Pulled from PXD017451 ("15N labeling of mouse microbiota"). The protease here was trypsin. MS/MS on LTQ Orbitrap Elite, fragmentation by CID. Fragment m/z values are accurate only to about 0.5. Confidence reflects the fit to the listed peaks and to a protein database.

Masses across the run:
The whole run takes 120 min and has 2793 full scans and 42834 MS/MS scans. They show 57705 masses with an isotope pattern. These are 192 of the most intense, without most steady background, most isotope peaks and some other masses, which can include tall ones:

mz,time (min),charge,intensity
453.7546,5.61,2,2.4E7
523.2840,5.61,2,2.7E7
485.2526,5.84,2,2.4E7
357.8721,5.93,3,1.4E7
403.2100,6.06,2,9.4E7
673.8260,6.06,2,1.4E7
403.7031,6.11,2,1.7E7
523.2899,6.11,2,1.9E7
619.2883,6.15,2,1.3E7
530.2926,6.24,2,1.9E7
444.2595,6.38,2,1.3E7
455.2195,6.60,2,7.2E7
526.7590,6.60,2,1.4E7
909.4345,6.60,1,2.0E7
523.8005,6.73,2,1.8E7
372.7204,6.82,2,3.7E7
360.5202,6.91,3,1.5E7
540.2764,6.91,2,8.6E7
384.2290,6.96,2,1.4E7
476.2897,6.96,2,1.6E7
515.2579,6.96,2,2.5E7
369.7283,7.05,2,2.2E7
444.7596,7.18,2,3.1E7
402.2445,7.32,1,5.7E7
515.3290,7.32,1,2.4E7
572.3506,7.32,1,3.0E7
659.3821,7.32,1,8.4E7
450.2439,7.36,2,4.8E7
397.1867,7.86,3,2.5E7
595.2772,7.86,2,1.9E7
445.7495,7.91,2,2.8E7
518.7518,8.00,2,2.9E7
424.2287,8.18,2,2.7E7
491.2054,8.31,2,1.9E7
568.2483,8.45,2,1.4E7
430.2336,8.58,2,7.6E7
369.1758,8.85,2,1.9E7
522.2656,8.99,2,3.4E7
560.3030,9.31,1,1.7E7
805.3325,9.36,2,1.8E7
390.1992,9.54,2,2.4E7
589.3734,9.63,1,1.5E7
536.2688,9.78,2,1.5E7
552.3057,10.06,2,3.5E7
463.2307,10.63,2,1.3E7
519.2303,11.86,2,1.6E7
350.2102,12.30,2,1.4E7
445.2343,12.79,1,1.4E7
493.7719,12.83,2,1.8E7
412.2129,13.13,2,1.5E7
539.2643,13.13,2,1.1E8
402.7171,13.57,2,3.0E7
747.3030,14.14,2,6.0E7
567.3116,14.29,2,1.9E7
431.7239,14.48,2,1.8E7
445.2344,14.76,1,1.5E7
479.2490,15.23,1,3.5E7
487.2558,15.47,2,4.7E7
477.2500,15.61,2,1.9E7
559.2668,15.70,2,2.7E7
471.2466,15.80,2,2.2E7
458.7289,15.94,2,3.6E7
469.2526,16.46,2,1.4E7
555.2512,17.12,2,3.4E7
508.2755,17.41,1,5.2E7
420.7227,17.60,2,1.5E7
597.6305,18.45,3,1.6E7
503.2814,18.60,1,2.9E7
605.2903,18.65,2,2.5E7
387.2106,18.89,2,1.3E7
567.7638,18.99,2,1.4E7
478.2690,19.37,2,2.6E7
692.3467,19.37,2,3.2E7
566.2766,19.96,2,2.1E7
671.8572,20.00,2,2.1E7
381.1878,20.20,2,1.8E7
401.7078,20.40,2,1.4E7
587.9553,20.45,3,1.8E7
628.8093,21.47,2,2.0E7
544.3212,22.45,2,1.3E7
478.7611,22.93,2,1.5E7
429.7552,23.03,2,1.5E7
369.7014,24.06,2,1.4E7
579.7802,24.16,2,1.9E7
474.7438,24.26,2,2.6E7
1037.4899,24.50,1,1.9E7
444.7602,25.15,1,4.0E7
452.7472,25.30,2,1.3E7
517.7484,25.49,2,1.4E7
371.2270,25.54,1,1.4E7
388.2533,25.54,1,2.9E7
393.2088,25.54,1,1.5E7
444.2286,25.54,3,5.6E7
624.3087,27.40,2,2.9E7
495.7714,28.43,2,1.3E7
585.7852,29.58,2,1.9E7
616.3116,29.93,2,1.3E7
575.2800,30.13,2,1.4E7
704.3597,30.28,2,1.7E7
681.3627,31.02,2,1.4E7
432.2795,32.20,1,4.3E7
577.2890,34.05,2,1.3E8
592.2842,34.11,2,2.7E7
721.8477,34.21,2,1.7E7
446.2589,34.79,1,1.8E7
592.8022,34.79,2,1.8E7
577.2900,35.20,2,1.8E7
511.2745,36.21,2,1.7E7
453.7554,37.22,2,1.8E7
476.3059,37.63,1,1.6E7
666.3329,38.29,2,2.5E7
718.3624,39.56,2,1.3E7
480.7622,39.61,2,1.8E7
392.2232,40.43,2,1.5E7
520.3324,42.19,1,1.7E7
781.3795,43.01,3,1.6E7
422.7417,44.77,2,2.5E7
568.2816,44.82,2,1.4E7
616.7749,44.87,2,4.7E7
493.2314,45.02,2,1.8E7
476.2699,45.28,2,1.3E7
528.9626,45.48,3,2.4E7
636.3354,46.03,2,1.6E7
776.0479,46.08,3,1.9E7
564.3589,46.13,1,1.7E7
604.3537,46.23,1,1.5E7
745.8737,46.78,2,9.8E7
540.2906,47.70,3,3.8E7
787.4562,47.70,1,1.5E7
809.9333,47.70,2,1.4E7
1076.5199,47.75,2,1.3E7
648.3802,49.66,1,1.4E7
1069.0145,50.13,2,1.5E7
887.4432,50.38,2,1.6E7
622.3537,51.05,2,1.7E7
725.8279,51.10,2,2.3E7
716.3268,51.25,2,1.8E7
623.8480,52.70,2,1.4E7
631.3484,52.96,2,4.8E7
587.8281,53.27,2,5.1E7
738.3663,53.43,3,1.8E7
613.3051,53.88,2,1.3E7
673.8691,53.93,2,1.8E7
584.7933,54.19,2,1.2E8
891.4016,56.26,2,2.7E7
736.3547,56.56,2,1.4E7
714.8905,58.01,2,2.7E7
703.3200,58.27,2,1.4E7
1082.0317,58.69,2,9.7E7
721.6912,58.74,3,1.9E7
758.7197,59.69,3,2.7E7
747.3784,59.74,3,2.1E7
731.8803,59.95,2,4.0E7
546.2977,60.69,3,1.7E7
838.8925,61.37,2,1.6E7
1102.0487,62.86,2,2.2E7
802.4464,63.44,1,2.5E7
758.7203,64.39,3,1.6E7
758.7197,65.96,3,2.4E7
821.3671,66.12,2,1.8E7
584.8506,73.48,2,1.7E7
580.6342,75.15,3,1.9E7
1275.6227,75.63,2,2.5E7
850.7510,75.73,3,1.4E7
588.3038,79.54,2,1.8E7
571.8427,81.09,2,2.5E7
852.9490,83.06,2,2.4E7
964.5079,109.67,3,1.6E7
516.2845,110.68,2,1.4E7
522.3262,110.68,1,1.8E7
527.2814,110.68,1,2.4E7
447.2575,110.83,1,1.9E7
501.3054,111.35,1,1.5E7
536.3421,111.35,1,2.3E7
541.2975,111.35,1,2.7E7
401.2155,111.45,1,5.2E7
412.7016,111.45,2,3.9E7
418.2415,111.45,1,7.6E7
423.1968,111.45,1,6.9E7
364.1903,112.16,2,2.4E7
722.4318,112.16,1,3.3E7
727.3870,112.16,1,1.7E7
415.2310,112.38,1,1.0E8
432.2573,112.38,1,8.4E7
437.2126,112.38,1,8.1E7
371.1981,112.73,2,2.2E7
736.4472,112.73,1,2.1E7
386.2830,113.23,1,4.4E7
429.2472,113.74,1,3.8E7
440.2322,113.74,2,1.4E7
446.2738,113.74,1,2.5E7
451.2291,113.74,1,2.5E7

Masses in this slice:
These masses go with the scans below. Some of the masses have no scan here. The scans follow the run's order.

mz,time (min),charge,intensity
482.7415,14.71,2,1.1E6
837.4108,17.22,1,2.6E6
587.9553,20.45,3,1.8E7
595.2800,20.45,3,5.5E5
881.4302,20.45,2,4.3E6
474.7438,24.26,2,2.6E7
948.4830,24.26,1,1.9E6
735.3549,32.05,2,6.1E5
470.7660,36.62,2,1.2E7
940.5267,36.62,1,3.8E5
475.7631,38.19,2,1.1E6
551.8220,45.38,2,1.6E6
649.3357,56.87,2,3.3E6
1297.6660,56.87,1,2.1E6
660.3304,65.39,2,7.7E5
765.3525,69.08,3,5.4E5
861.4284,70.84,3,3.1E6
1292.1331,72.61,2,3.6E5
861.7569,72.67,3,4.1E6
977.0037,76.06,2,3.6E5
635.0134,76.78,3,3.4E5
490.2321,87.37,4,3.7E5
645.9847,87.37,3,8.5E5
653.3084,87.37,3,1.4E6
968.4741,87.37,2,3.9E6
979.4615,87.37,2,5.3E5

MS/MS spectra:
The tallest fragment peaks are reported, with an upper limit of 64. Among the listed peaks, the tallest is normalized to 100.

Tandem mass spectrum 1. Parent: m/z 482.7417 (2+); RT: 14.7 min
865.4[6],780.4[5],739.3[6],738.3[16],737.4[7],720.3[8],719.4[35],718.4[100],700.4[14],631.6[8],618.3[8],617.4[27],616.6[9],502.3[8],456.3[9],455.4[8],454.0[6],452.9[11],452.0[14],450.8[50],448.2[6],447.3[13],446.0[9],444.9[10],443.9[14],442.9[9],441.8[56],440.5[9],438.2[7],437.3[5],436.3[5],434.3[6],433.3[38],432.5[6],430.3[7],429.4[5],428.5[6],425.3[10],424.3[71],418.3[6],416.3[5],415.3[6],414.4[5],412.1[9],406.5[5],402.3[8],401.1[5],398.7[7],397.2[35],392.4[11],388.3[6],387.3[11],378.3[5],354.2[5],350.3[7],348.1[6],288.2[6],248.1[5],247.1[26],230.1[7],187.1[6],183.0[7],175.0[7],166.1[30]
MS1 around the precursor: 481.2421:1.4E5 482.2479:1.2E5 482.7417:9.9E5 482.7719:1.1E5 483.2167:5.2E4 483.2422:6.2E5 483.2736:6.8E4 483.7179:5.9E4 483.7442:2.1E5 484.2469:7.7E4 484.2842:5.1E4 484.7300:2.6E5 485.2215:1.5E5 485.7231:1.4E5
Match: VM[Oxidation]TDDVIR (99%)
Labelled peaks: 175.0 [y1], 288.2 [y2], 387.3 [y3], 502.3 [y4], 617.4 [y5], 718.4 [y6], 865.4 [y7], 433.3 [y7²⁺], 247.1 [b2], 348.1 [b3], 700.4 [y6-H2O], 618.3 [y5 iso1], 719.4 [y6 iso1]

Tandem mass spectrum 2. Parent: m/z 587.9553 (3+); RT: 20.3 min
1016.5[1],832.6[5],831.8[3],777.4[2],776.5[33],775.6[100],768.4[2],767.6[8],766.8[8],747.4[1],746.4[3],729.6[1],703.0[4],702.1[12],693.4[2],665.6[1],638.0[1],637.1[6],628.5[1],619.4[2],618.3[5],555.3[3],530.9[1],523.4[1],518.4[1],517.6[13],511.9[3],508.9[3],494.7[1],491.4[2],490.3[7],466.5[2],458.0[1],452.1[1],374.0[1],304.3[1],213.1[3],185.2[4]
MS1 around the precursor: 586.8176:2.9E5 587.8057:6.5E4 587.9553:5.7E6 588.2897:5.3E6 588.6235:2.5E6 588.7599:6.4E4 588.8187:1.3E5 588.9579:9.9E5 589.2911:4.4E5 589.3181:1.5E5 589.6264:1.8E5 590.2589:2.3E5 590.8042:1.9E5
Match: VLFGREEGQQQGEER (99%)
Labelled peaks: 490.3 [y4], 618.3 [y5], 746.4 [y6], 702.1 [y12²⁺], 775.6 [y13²⁺], 517.6 [y13³⁺], 213.1 [b2], 1016.5 [b9], 508.9 [b9²⁺], 637.1 [b11²⁺], 185.2 [a2], 766.8 [y13-H2O²⁺ or y13-NH3²⁺], 491.4 [y4 iso1], 619.4 [y5 iso1], 747.4 [y6 iso1]

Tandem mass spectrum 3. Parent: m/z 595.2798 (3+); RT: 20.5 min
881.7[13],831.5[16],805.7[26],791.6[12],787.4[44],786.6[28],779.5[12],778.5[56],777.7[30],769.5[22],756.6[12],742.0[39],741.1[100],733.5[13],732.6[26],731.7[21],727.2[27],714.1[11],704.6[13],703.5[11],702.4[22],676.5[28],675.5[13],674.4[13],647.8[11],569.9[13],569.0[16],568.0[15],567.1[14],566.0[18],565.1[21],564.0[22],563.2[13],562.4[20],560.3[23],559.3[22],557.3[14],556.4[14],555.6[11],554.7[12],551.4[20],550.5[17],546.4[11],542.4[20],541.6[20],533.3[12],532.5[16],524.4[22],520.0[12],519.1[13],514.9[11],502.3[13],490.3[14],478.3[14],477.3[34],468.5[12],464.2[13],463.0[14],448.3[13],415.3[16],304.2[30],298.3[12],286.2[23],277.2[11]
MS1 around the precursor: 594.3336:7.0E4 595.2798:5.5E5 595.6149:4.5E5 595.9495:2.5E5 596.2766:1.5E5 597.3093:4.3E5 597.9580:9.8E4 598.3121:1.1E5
Match: not identified

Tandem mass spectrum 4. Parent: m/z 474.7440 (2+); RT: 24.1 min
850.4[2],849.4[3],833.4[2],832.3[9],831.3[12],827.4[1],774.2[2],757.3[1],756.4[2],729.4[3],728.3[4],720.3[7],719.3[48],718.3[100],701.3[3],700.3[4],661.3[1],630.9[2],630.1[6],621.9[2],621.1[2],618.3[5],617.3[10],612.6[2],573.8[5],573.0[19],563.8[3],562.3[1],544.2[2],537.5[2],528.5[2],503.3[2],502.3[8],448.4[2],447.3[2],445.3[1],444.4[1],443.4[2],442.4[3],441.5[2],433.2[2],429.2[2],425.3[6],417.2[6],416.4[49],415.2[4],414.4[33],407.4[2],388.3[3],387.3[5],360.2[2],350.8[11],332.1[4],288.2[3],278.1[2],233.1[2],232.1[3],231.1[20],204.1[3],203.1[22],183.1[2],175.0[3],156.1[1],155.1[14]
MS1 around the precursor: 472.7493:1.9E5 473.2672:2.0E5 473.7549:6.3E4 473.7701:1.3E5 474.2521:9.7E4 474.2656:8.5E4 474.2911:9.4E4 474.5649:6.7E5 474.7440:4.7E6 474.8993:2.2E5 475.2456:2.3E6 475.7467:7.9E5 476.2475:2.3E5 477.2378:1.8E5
Compared with scan 1, this peptide measures about 16.00 Da lighter. Recurring here: that scan's y1, y2, y3, y4, y5 and y6. Moved by the same mass, divided by the ion's charge: that scan's b2 to 231.1, b3 to 332.1, y7 to 849.4, y7²⁺ to 425.3.
Match: VMTDDVIR (99%)
Labelled peaks: 175.0 [y1], 288.2 [y2], 387.3 [y3], 502.3 [y4], 617.3 [y5], 718.3 [y6], 849.4 [y7], 425.3 [y7²⁺], 231.1 [b2], 332.1 [b3], 700.3 [y6-H2O], 350.8 [y6-H2O²⁺], 831.3 [y7-H2O], 416.4 [y7-H2O²⁺], 544.2 [b5-H2O], 203.1 [a2], 503.3 [y4 iso1], 618.3 [y5 iso1], 719.3 [y6 iso1]

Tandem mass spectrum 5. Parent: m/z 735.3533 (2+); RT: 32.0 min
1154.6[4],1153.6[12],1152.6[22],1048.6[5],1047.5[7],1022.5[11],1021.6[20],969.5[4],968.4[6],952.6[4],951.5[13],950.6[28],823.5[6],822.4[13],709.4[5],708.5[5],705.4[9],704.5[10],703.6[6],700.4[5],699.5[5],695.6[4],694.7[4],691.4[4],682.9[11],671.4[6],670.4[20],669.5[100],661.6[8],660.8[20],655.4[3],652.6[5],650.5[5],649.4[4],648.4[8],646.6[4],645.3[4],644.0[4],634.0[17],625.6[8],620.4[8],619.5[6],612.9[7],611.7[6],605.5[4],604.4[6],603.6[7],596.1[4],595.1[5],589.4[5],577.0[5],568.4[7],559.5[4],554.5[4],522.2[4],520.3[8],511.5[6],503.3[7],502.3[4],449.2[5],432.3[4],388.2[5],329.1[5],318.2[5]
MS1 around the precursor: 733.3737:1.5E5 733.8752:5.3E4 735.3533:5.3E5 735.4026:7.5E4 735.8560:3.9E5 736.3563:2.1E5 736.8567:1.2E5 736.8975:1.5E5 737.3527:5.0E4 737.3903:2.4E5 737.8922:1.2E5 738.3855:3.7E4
Match: MVVQHNLQAMNAN (99%)
Labelled peaks: 318.2 [y3], 449.2 [y4], 520.3 [y5], 648.4 [y6], 709.4 [b6], 822.4 [b7], 950.6 [b8], 1021.6 [b9], 1152.6 [b10], 634.0 [b11²⁺], 669.5 [b12²⁺], 432.3 [y4-NH3], 503.3 [y5-NH3], 691.4 [b6-H2O], 649.4 [y6 iso1], 823.5 [b7 iso1], 951.5 [b8 iso1], 1022.5 [b9 iso1], 1153.6 [b10 iso1]

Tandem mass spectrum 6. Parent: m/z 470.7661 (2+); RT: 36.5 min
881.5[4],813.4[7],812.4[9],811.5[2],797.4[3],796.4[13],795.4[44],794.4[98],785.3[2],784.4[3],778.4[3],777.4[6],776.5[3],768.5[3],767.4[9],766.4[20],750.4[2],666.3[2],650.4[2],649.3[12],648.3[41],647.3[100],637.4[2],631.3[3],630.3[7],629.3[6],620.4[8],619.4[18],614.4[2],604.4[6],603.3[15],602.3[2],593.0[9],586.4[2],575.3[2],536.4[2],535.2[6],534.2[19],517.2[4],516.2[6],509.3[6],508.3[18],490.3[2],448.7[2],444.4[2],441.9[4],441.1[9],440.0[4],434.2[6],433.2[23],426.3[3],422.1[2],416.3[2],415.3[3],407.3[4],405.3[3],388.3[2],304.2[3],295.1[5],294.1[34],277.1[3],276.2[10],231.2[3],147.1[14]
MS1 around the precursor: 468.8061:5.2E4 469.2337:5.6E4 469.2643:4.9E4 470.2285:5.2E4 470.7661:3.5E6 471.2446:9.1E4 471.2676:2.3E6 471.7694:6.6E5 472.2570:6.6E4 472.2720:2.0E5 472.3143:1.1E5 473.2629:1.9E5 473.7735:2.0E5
Match: RFETLFK (99%)
Labelled peaks: 147.1 [y1], 294.1 [y2], 407.3 [y3], 508.3 [y4], 637.4 [y5], 784.4 [y6], 304.2 [b2], 433.2 [b3], 534.2 [b4], 647.3 [b5], 794.4 [b6], 490.3 [y4-H2O], 415.3 [b3-H2O], 516.2 [b4-H2O], 629.3 [b5-H2O], 630.3 [b5-NH3], 776.5 [b6-H2O], 777.4 [b6-NH3], 405.3 [a3], 276.2 [a2 or y2-H2O], 619.4 [y5-H2O or a5], 766.4 [y6-H2O or a6], 434.2 [b3 iso1], 509.3 [y4 iso1], 535.2 [b4 iso1], 631.3 [b5-NH3 iso1], 648.3 [b5 iso1], 778.4 [b6-NH3 iso1], 785.3 [y6 iso1], 795.4 [b6 iso1]

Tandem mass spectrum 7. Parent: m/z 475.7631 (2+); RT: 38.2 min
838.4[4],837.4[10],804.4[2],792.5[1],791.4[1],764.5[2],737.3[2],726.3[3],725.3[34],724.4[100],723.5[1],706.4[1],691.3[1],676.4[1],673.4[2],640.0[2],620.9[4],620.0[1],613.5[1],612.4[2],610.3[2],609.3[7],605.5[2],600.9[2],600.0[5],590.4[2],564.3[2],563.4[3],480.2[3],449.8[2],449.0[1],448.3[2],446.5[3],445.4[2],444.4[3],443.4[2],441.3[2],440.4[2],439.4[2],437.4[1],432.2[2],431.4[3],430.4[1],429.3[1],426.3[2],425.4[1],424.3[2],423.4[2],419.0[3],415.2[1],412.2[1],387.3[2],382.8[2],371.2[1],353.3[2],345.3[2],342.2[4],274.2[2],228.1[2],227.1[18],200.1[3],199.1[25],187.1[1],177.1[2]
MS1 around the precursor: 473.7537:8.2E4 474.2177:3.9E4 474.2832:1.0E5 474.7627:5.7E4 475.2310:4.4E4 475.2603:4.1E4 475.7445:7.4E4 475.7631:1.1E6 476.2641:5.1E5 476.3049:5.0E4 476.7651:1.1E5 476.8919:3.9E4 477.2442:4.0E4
Match: LLDYDALK (80%) or something else (20%)
Labelled peaks: 609.3 [y5], 724.4 [y6], 837.4 [y7], 227.1 [b2], 342.2 [b3], 199.1 [a2], 610.3 [y5 iso1], 725.3 [y6 iso1], 838.4 [y7 iso1]

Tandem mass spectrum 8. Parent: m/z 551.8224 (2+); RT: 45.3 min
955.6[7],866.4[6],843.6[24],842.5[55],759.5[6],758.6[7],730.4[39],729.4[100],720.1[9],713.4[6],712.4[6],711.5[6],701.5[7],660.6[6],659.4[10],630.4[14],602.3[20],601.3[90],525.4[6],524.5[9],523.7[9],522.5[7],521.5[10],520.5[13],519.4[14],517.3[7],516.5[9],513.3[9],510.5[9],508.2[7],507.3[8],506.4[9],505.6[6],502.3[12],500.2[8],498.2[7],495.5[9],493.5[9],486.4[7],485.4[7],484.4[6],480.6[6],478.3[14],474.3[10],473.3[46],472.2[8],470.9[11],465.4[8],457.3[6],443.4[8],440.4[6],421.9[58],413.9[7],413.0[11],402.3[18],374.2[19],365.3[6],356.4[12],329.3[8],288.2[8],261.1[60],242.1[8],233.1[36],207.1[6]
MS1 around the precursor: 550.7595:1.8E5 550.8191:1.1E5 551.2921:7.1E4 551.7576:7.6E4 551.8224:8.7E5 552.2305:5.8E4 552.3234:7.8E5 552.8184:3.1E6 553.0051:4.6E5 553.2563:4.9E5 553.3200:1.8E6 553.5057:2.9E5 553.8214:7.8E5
Match: FLIQQANLR (99%)
Labelled peaks: 288.2 [y2], 402.3 [y3], 473.3 [y4], 601.3 [y5], 729.4 [y6], 365.3 [y6²⁺], 842.5 [y7], 421.9 [y7²⁺], 955.6 [y8], 478.3 [y8²⁺], 261.1 [b2], 374.2 [b3], 502.3 [b4], 630.4 [b5], 701.5 [b6], 712.4 [y6-NH3], 484.4 [b4-H2O], 485.4 [b4-NH3], 233.1 [a2], 474.3 [y4 iso1], 602.3 [y5 iso1], 730.4 [y6 iso1], 843.6 [y7 iso1]

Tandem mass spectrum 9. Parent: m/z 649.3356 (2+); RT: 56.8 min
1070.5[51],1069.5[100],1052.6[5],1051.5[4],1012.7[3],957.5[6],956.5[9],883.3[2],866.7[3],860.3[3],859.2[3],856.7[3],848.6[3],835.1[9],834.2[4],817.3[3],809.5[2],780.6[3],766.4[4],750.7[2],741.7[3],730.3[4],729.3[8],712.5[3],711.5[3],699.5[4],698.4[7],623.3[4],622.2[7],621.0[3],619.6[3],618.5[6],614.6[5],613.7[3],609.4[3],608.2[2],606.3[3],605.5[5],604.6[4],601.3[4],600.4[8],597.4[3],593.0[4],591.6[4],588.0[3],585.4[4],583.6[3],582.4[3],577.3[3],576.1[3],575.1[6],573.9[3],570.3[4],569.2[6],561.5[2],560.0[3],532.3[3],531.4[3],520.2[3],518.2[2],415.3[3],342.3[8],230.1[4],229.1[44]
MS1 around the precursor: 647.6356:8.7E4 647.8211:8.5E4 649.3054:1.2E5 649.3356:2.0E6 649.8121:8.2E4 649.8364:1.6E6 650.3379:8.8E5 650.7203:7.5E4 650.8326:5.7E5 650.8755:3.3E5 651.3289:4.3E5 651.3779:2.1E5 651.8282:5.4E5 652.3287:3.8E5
Match: GVEEGQEQVIPI (99%)
Labelled peaks: 229.1 [y2], 342.3 [y3], 698.4 [y6], 1012.7 [y9], 415.3 [b4], 600.4 [b6], 729.3 [b7], 956.5 [b9], 1069.5 [b10], 809.5 [y7-NH3], 582.4 [b6-H2O], 1051.5 [b10-H2O], 699.5 [y6 iso1], 730.3 [b7 iso1], 957.5 [b9 iso1], 1070.5 [b10 iso1]

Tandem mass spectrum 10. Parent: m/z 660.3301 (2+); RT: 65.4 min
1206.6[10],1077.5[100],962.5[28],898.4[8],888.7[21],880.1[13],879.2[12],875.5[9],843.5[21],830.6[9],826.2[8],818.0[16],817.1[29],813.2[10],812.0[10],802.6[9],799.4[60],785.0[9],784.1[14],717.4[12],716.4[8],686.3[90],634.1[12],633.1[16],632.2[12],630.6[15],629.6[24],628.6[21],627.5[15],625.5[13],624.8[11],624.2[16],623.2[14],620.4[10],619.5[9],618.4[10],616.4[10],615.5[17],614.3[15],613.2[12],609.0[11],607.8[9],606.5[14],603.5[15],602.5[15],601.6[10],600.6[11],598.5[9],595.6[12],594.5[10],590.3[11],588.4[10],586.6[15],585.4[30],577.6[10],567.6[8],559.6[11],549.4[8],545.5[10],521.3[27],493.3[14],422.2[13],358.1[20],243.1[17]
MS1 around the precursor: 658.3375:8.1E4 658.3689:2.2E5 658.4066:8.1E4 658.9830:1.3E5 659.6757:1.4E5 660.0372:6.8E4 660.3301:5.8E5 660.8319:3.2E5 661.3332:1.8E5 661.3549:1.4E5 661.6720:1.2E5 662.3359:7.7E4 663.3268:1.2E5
Match: unassigned

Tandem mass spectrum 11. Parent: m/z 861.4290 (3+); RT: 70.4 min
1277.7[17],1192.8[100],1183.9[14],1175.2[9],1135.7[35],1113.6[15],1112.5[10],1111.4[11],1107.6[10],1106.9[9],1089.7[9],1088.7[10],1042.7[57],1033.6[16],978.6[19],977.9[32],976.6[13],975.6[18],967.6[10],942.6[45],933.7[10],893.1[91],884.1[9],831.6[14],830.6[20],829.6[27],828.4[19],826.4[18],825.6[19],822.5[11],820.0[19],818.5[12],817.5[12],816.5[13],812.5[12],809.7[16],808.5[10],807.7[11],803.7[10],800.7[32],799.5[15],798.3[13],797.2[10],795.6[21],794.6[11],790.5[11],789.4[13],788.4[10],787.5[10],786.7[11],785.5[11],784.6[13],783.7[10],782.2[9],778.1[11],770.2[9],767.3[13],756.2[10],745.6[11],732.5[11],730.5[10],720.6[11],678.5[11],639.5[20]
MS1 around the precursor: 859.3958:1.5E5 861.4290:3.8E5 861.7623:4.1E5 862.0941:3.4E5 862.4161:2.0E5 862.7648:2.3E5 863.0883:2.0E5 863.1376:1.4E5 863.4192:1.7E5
Match: VVNGEEAVPHSWPWQVSLQYEK (99%)
Labelled peaks: 767.3 [y6], 1277.7 [y10], 732.5 [y11²⁺], 893.1 [y14²⁺], 942.6 [y15²⁺], 977.9 [y16²⁺], 1042.7 [y17²⁺], 1135.7 [y19²⁺], 1192.8 [y20²⁺], 798.3 [b8]

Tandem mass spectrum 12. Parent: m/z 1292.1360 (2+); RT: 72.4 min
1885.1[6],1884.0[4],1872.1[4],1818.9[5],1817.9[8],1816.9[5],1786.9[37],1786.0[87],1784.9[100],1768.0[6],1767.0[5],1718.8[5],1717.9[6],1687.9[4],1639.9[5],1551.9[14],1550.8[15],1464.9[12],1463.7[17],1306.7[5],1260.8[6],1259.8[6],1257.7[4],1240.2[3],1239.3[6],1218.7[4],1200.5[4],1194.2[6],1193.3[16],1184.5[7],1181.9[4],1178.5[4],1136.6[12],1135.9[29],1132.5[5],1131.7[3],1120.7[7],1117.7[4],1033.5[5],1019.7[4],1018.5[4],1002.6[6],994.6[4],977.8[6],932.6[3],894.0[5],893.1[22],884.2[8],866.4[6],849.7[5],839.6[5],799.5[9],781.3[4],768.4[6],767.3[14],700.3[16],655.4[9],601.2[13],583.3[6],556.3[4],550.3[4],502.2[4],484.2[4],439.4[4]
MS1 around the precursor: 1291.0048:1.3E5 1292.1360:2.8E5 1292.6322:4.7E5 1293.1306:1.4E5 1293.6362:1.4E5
Relative to scan 11, the neutral mass is about 0.99 Da heavier. Recurring here: that scan's y6, y14²⁺ and y19²⁺.
Match: VVN[Deamidated]GEEAVPHSWPWQVSLQYEK (90%)
Labelled peaks: 439.4 [y3], 767.3 [y6], 866.4 [y7], 994.6 [y8], 1463.7 [y11], 1550.8 [y12], 1687.9 [y13], 1784.9 [y14], 893.1 [y14²⁺], 1884.0 [y15], 1135.9 [y19²⁺], 1193.3 [y20²⁺], 700.3 [b7], 799.5 [b8], 1033.5 [b10], 1120.7 [b11], 1306.7 [b12], 1717.9 [b15], 1816.9 [b16], 550.3 [y4-NH3], 1259.8 [y10-H2O], 781.3 [b8-H2O], 601.2 [a6], 768.4 [y6 iso1], 1260.8 [y10-H2O iso1], 1464.9 [y11 iso1], 1551.9 [y12 iso1], 1718.8 [b15 iso1], 1786.0 [y14 iso1]

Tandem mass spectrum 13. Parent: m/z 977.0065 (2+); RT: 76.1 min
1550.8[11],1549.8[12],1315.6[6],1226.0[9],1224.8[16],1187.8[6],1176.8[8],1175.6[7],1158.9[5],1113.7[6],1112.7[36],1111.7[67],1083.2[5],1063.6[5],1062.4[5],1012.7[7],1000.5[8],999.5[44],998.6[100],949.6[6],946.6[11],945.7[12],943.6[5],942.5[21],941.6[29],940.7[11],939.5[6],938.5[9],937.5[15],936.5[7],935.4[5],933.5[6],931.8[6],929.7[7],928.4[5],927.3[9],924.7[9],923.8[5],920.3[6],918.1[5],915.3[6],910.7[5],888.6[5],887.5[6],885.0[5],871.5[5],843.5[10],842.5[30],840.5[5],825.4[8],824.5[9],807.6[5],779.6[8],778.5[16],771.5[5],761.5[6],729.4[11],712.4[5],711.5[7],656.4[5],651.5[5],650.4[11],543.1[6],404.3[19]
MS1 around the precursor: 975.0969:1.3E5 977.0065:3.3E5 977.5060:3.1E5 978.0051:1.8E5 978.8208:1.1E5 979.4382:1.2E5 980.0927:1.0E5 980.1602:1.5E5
Match: LDEENQIIGYQFVSLGK (99%)
Labelled peaks: 404.3 [y4], 650.4 [y6], 778.5 [y7], 941.6 [y8], 998.6 [y9], 1111.7 [y10], 1224.8 [y11], 729.4 [b6], 842.5 [b7], 1012.7 [b9], 1175.6 [b10], 1549.8 [b13], 761.5 [y7-NH3], 711.5 [b6-H2O], 824.5 [b7-H2O], 937.5 [b8-H2O], 651.5 [y6 iso1], 779.6 [y7 iso1], 843.5 [b7 iso1], 942.5 [y8 iso1], 999.5 [y9 iso1], 1112.7 [y10 iso1], 1226.0 [y11 iso1], 1550.8 [b13 iso1]

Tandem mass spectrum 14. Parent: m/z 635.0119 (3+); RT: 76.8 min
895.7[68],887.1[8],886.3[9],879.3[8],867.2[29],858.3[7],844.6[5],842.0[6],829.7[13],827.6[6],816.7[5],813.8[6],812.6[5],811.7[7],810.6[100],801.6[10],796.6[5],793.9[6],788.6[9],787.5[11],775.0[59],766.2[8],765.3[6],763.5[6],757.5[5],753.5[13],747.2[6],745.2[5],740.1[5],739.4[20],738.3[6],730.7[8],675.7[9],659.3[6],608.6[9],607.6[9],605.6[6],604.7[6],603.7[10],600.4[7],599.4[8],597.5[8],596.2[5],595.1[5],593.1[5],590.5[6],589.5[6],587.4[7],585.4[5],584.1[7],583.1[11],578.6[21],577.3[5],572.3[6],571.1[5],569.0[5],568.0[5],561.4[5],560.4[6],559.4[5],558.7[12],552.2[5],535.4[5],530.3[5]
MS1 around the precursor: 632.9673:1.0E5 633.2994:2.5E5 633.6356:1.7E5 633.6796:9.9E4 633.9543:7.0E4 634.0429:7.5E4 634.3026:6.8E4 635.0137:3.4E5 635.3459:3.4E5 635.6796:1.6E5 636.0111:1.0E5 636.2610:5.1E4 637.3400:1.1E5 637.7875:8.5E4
Match: IGIAAQALGLGEGAVNEAVK with a sodium ion in place of a proton (+21.982 Da); the site is not settled (90%)
Labelled peaks: 560.4 [y5], 659.3 [y6], 787.5 [y8], 675.7 [y14²⁺], 739.4 [y15²⁺], 775.0 [y16²⁺], 810.6 [y17²⁺], 867.2 [y18²⁺], 895.7 [y19²⁺], 558.7 [b12²⁺], 829.7 [b18²⁺]

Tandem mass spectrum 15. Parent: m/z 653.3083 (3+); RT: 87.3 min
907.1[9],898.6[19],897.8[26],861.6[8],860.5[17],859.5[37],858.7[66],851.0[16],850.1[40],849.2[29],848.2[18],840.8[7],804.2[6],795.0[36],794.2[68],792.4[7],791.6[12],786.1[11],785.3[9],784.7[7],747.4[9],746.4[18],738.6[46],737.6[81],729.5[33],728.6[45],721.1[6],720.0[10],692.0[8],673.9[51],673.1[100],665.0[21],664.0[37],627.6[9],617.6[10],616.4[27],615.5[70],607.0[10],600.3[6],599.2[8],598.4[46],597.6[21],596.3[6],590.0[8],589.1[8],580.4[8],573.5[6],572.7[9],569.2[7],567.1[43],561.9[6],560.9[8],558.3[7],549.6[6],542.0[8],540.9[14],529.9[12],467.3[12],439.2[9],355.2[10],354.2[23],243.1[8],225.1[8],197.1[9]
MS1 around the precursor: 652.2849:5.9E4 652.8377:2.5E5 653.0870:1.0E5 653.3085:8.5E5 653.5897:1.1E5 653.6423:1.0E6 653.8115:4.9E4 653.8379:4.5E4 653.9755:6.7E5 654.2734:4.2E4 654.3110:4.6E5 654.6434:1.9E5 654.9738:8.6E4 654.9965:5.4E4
Match: EIELEDAFENMGAQLVK + a sodium ion in place of a proton (+21.982 Da) (site open) (90%)
Labelled peaks: 558.3 [y5], 615.5 [y6], 746.4 [y7], 673.1 [y12²⁺], 737.6 [y13²⁺], 794.2 [y14²⁺], 858.7 [y15²⁺], 243.1 [b2], 225.1 [b2-H2O], 354.2 [b3-H2O], 467.3 [b4-H2O], 596.3 [b5-H2O], 540.9 [b9-H2O²⁺], 692.0 [b12-H2O²⁺], 616.4 [y6 iso1], 747.4 [y7 iso1]

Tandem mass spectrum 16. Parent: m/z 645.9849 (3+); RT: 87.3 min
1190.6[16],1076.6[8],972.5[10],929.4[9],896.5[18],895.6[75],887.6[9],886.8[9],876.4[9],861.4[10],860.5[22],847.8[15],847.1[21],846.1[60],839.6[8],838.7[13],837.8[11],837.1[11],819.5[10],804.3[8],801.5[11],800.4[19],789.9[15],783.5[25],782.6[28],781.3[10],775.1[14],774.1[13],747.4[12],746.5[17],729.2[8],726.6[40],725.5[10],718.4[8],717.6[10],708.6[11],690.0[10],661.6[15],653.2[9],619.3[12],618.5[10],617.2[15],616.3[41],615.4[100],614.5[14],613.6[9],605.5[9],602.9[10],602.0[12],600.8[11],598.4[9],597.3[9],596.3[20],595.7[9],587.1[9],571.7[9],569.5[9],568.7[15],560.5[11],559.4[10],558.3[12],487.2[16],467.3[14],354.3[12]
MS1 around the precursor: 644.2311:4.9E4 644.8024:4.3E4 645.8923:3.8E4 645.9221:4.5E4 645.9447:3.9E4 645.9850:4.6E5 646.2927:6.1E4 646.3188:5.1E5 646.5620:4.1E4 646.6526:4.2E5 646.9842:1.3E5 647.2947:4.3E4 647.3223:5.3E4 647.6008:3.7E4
Relative to scan 15, the neutral mass is about 21.97 Da lighter. Shared peaks include scan 15's y5, y6 and y7. Moved by the same mass, divided by the ion's charge: scan 15's y13²⁺ to 726.6.
Match: EIELEDAFENMGAQLVK (99%)
Labelled peaks: 558.3 [y5], 615.4 [y6], 746.5 [y7], 860.5 [y8], 726.6 [y13²⁺], 800.4 [b7], 1076.6 [b9], 1190.6 [b10], 690.0 [b12²⁺], 725.5 [b13²⁺], 846.1 [b15²⁺], 895.6 [b16²⁺], 354.3 [b3-H2O], 467.3 [b4-H2O], 837.1 [b15-H2O²⁺], 661.6 [b11²⁺ or y12²⁺], 616.3 [y6 iso1], 801.5 [b7 iso1], 861.4 [y8 iso1]

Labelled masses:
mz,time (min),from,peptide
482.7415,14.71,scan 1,VM[Oxidation]TDDVIR
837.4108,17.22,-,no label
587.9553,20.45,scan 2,VLFGREEGQQQGEER
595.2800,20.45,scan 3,no label
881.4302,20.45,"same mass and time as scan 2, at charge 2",VLFGREEGQQQGEER
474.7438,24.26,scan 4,VMTDDVIR
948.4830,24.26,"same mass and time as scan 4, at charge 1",VMTDDVIR
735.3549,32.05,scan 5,MVVQHNLQAMNAN
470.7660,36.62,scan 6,RFETLFK
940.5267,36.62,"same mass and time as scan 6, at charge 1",RFETLFK
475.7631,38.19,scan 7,LLDYDALK (uncertain)
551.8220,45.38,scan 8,FLIQQANLR
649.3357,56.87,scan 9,GVEEGQEQVIPI
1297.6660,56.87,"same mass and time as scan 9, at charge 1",GVEEGQEQVIPI
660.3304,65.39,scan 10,no label
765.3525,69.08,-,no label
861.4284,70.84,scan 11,VVNGEEAVPHSWPWQVSLQYEK
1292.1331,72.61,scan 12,VVN[Deamidated]GEEAVPHSWPWQVSLQYEK
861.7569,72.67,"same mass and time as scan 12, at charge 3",VVN[Deamidated]GEEAVPHSWPWQVSLQYEK
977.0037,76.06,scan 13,LDEENQIIGYQFVSLGK
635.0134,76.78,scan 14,"IGIAAQALGLGEGAVNEAVK plus a sodium ion in place of a proton (+21.982 Da), site not determined"
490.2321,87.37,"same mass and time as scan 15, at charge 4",EIELEDAFENMGAQLVK with a sodium ion in place of a proton (+21.982 Da) (unlocalised)
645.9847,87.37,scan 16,EIELEDAFENMGAQLVK
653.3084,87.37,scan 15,EIELEDAFENMGAQLVK with a sodium ion in place of a proton (+21.982 Da); the site is not settled
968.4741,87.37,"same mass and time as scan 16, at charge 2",EIELEDAFENMGAQLVK
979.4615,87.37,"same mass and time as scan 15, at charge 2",EIELEDAFENMGAQLVK + a sodium ion in place of a proton (+21.982 Da) (site open)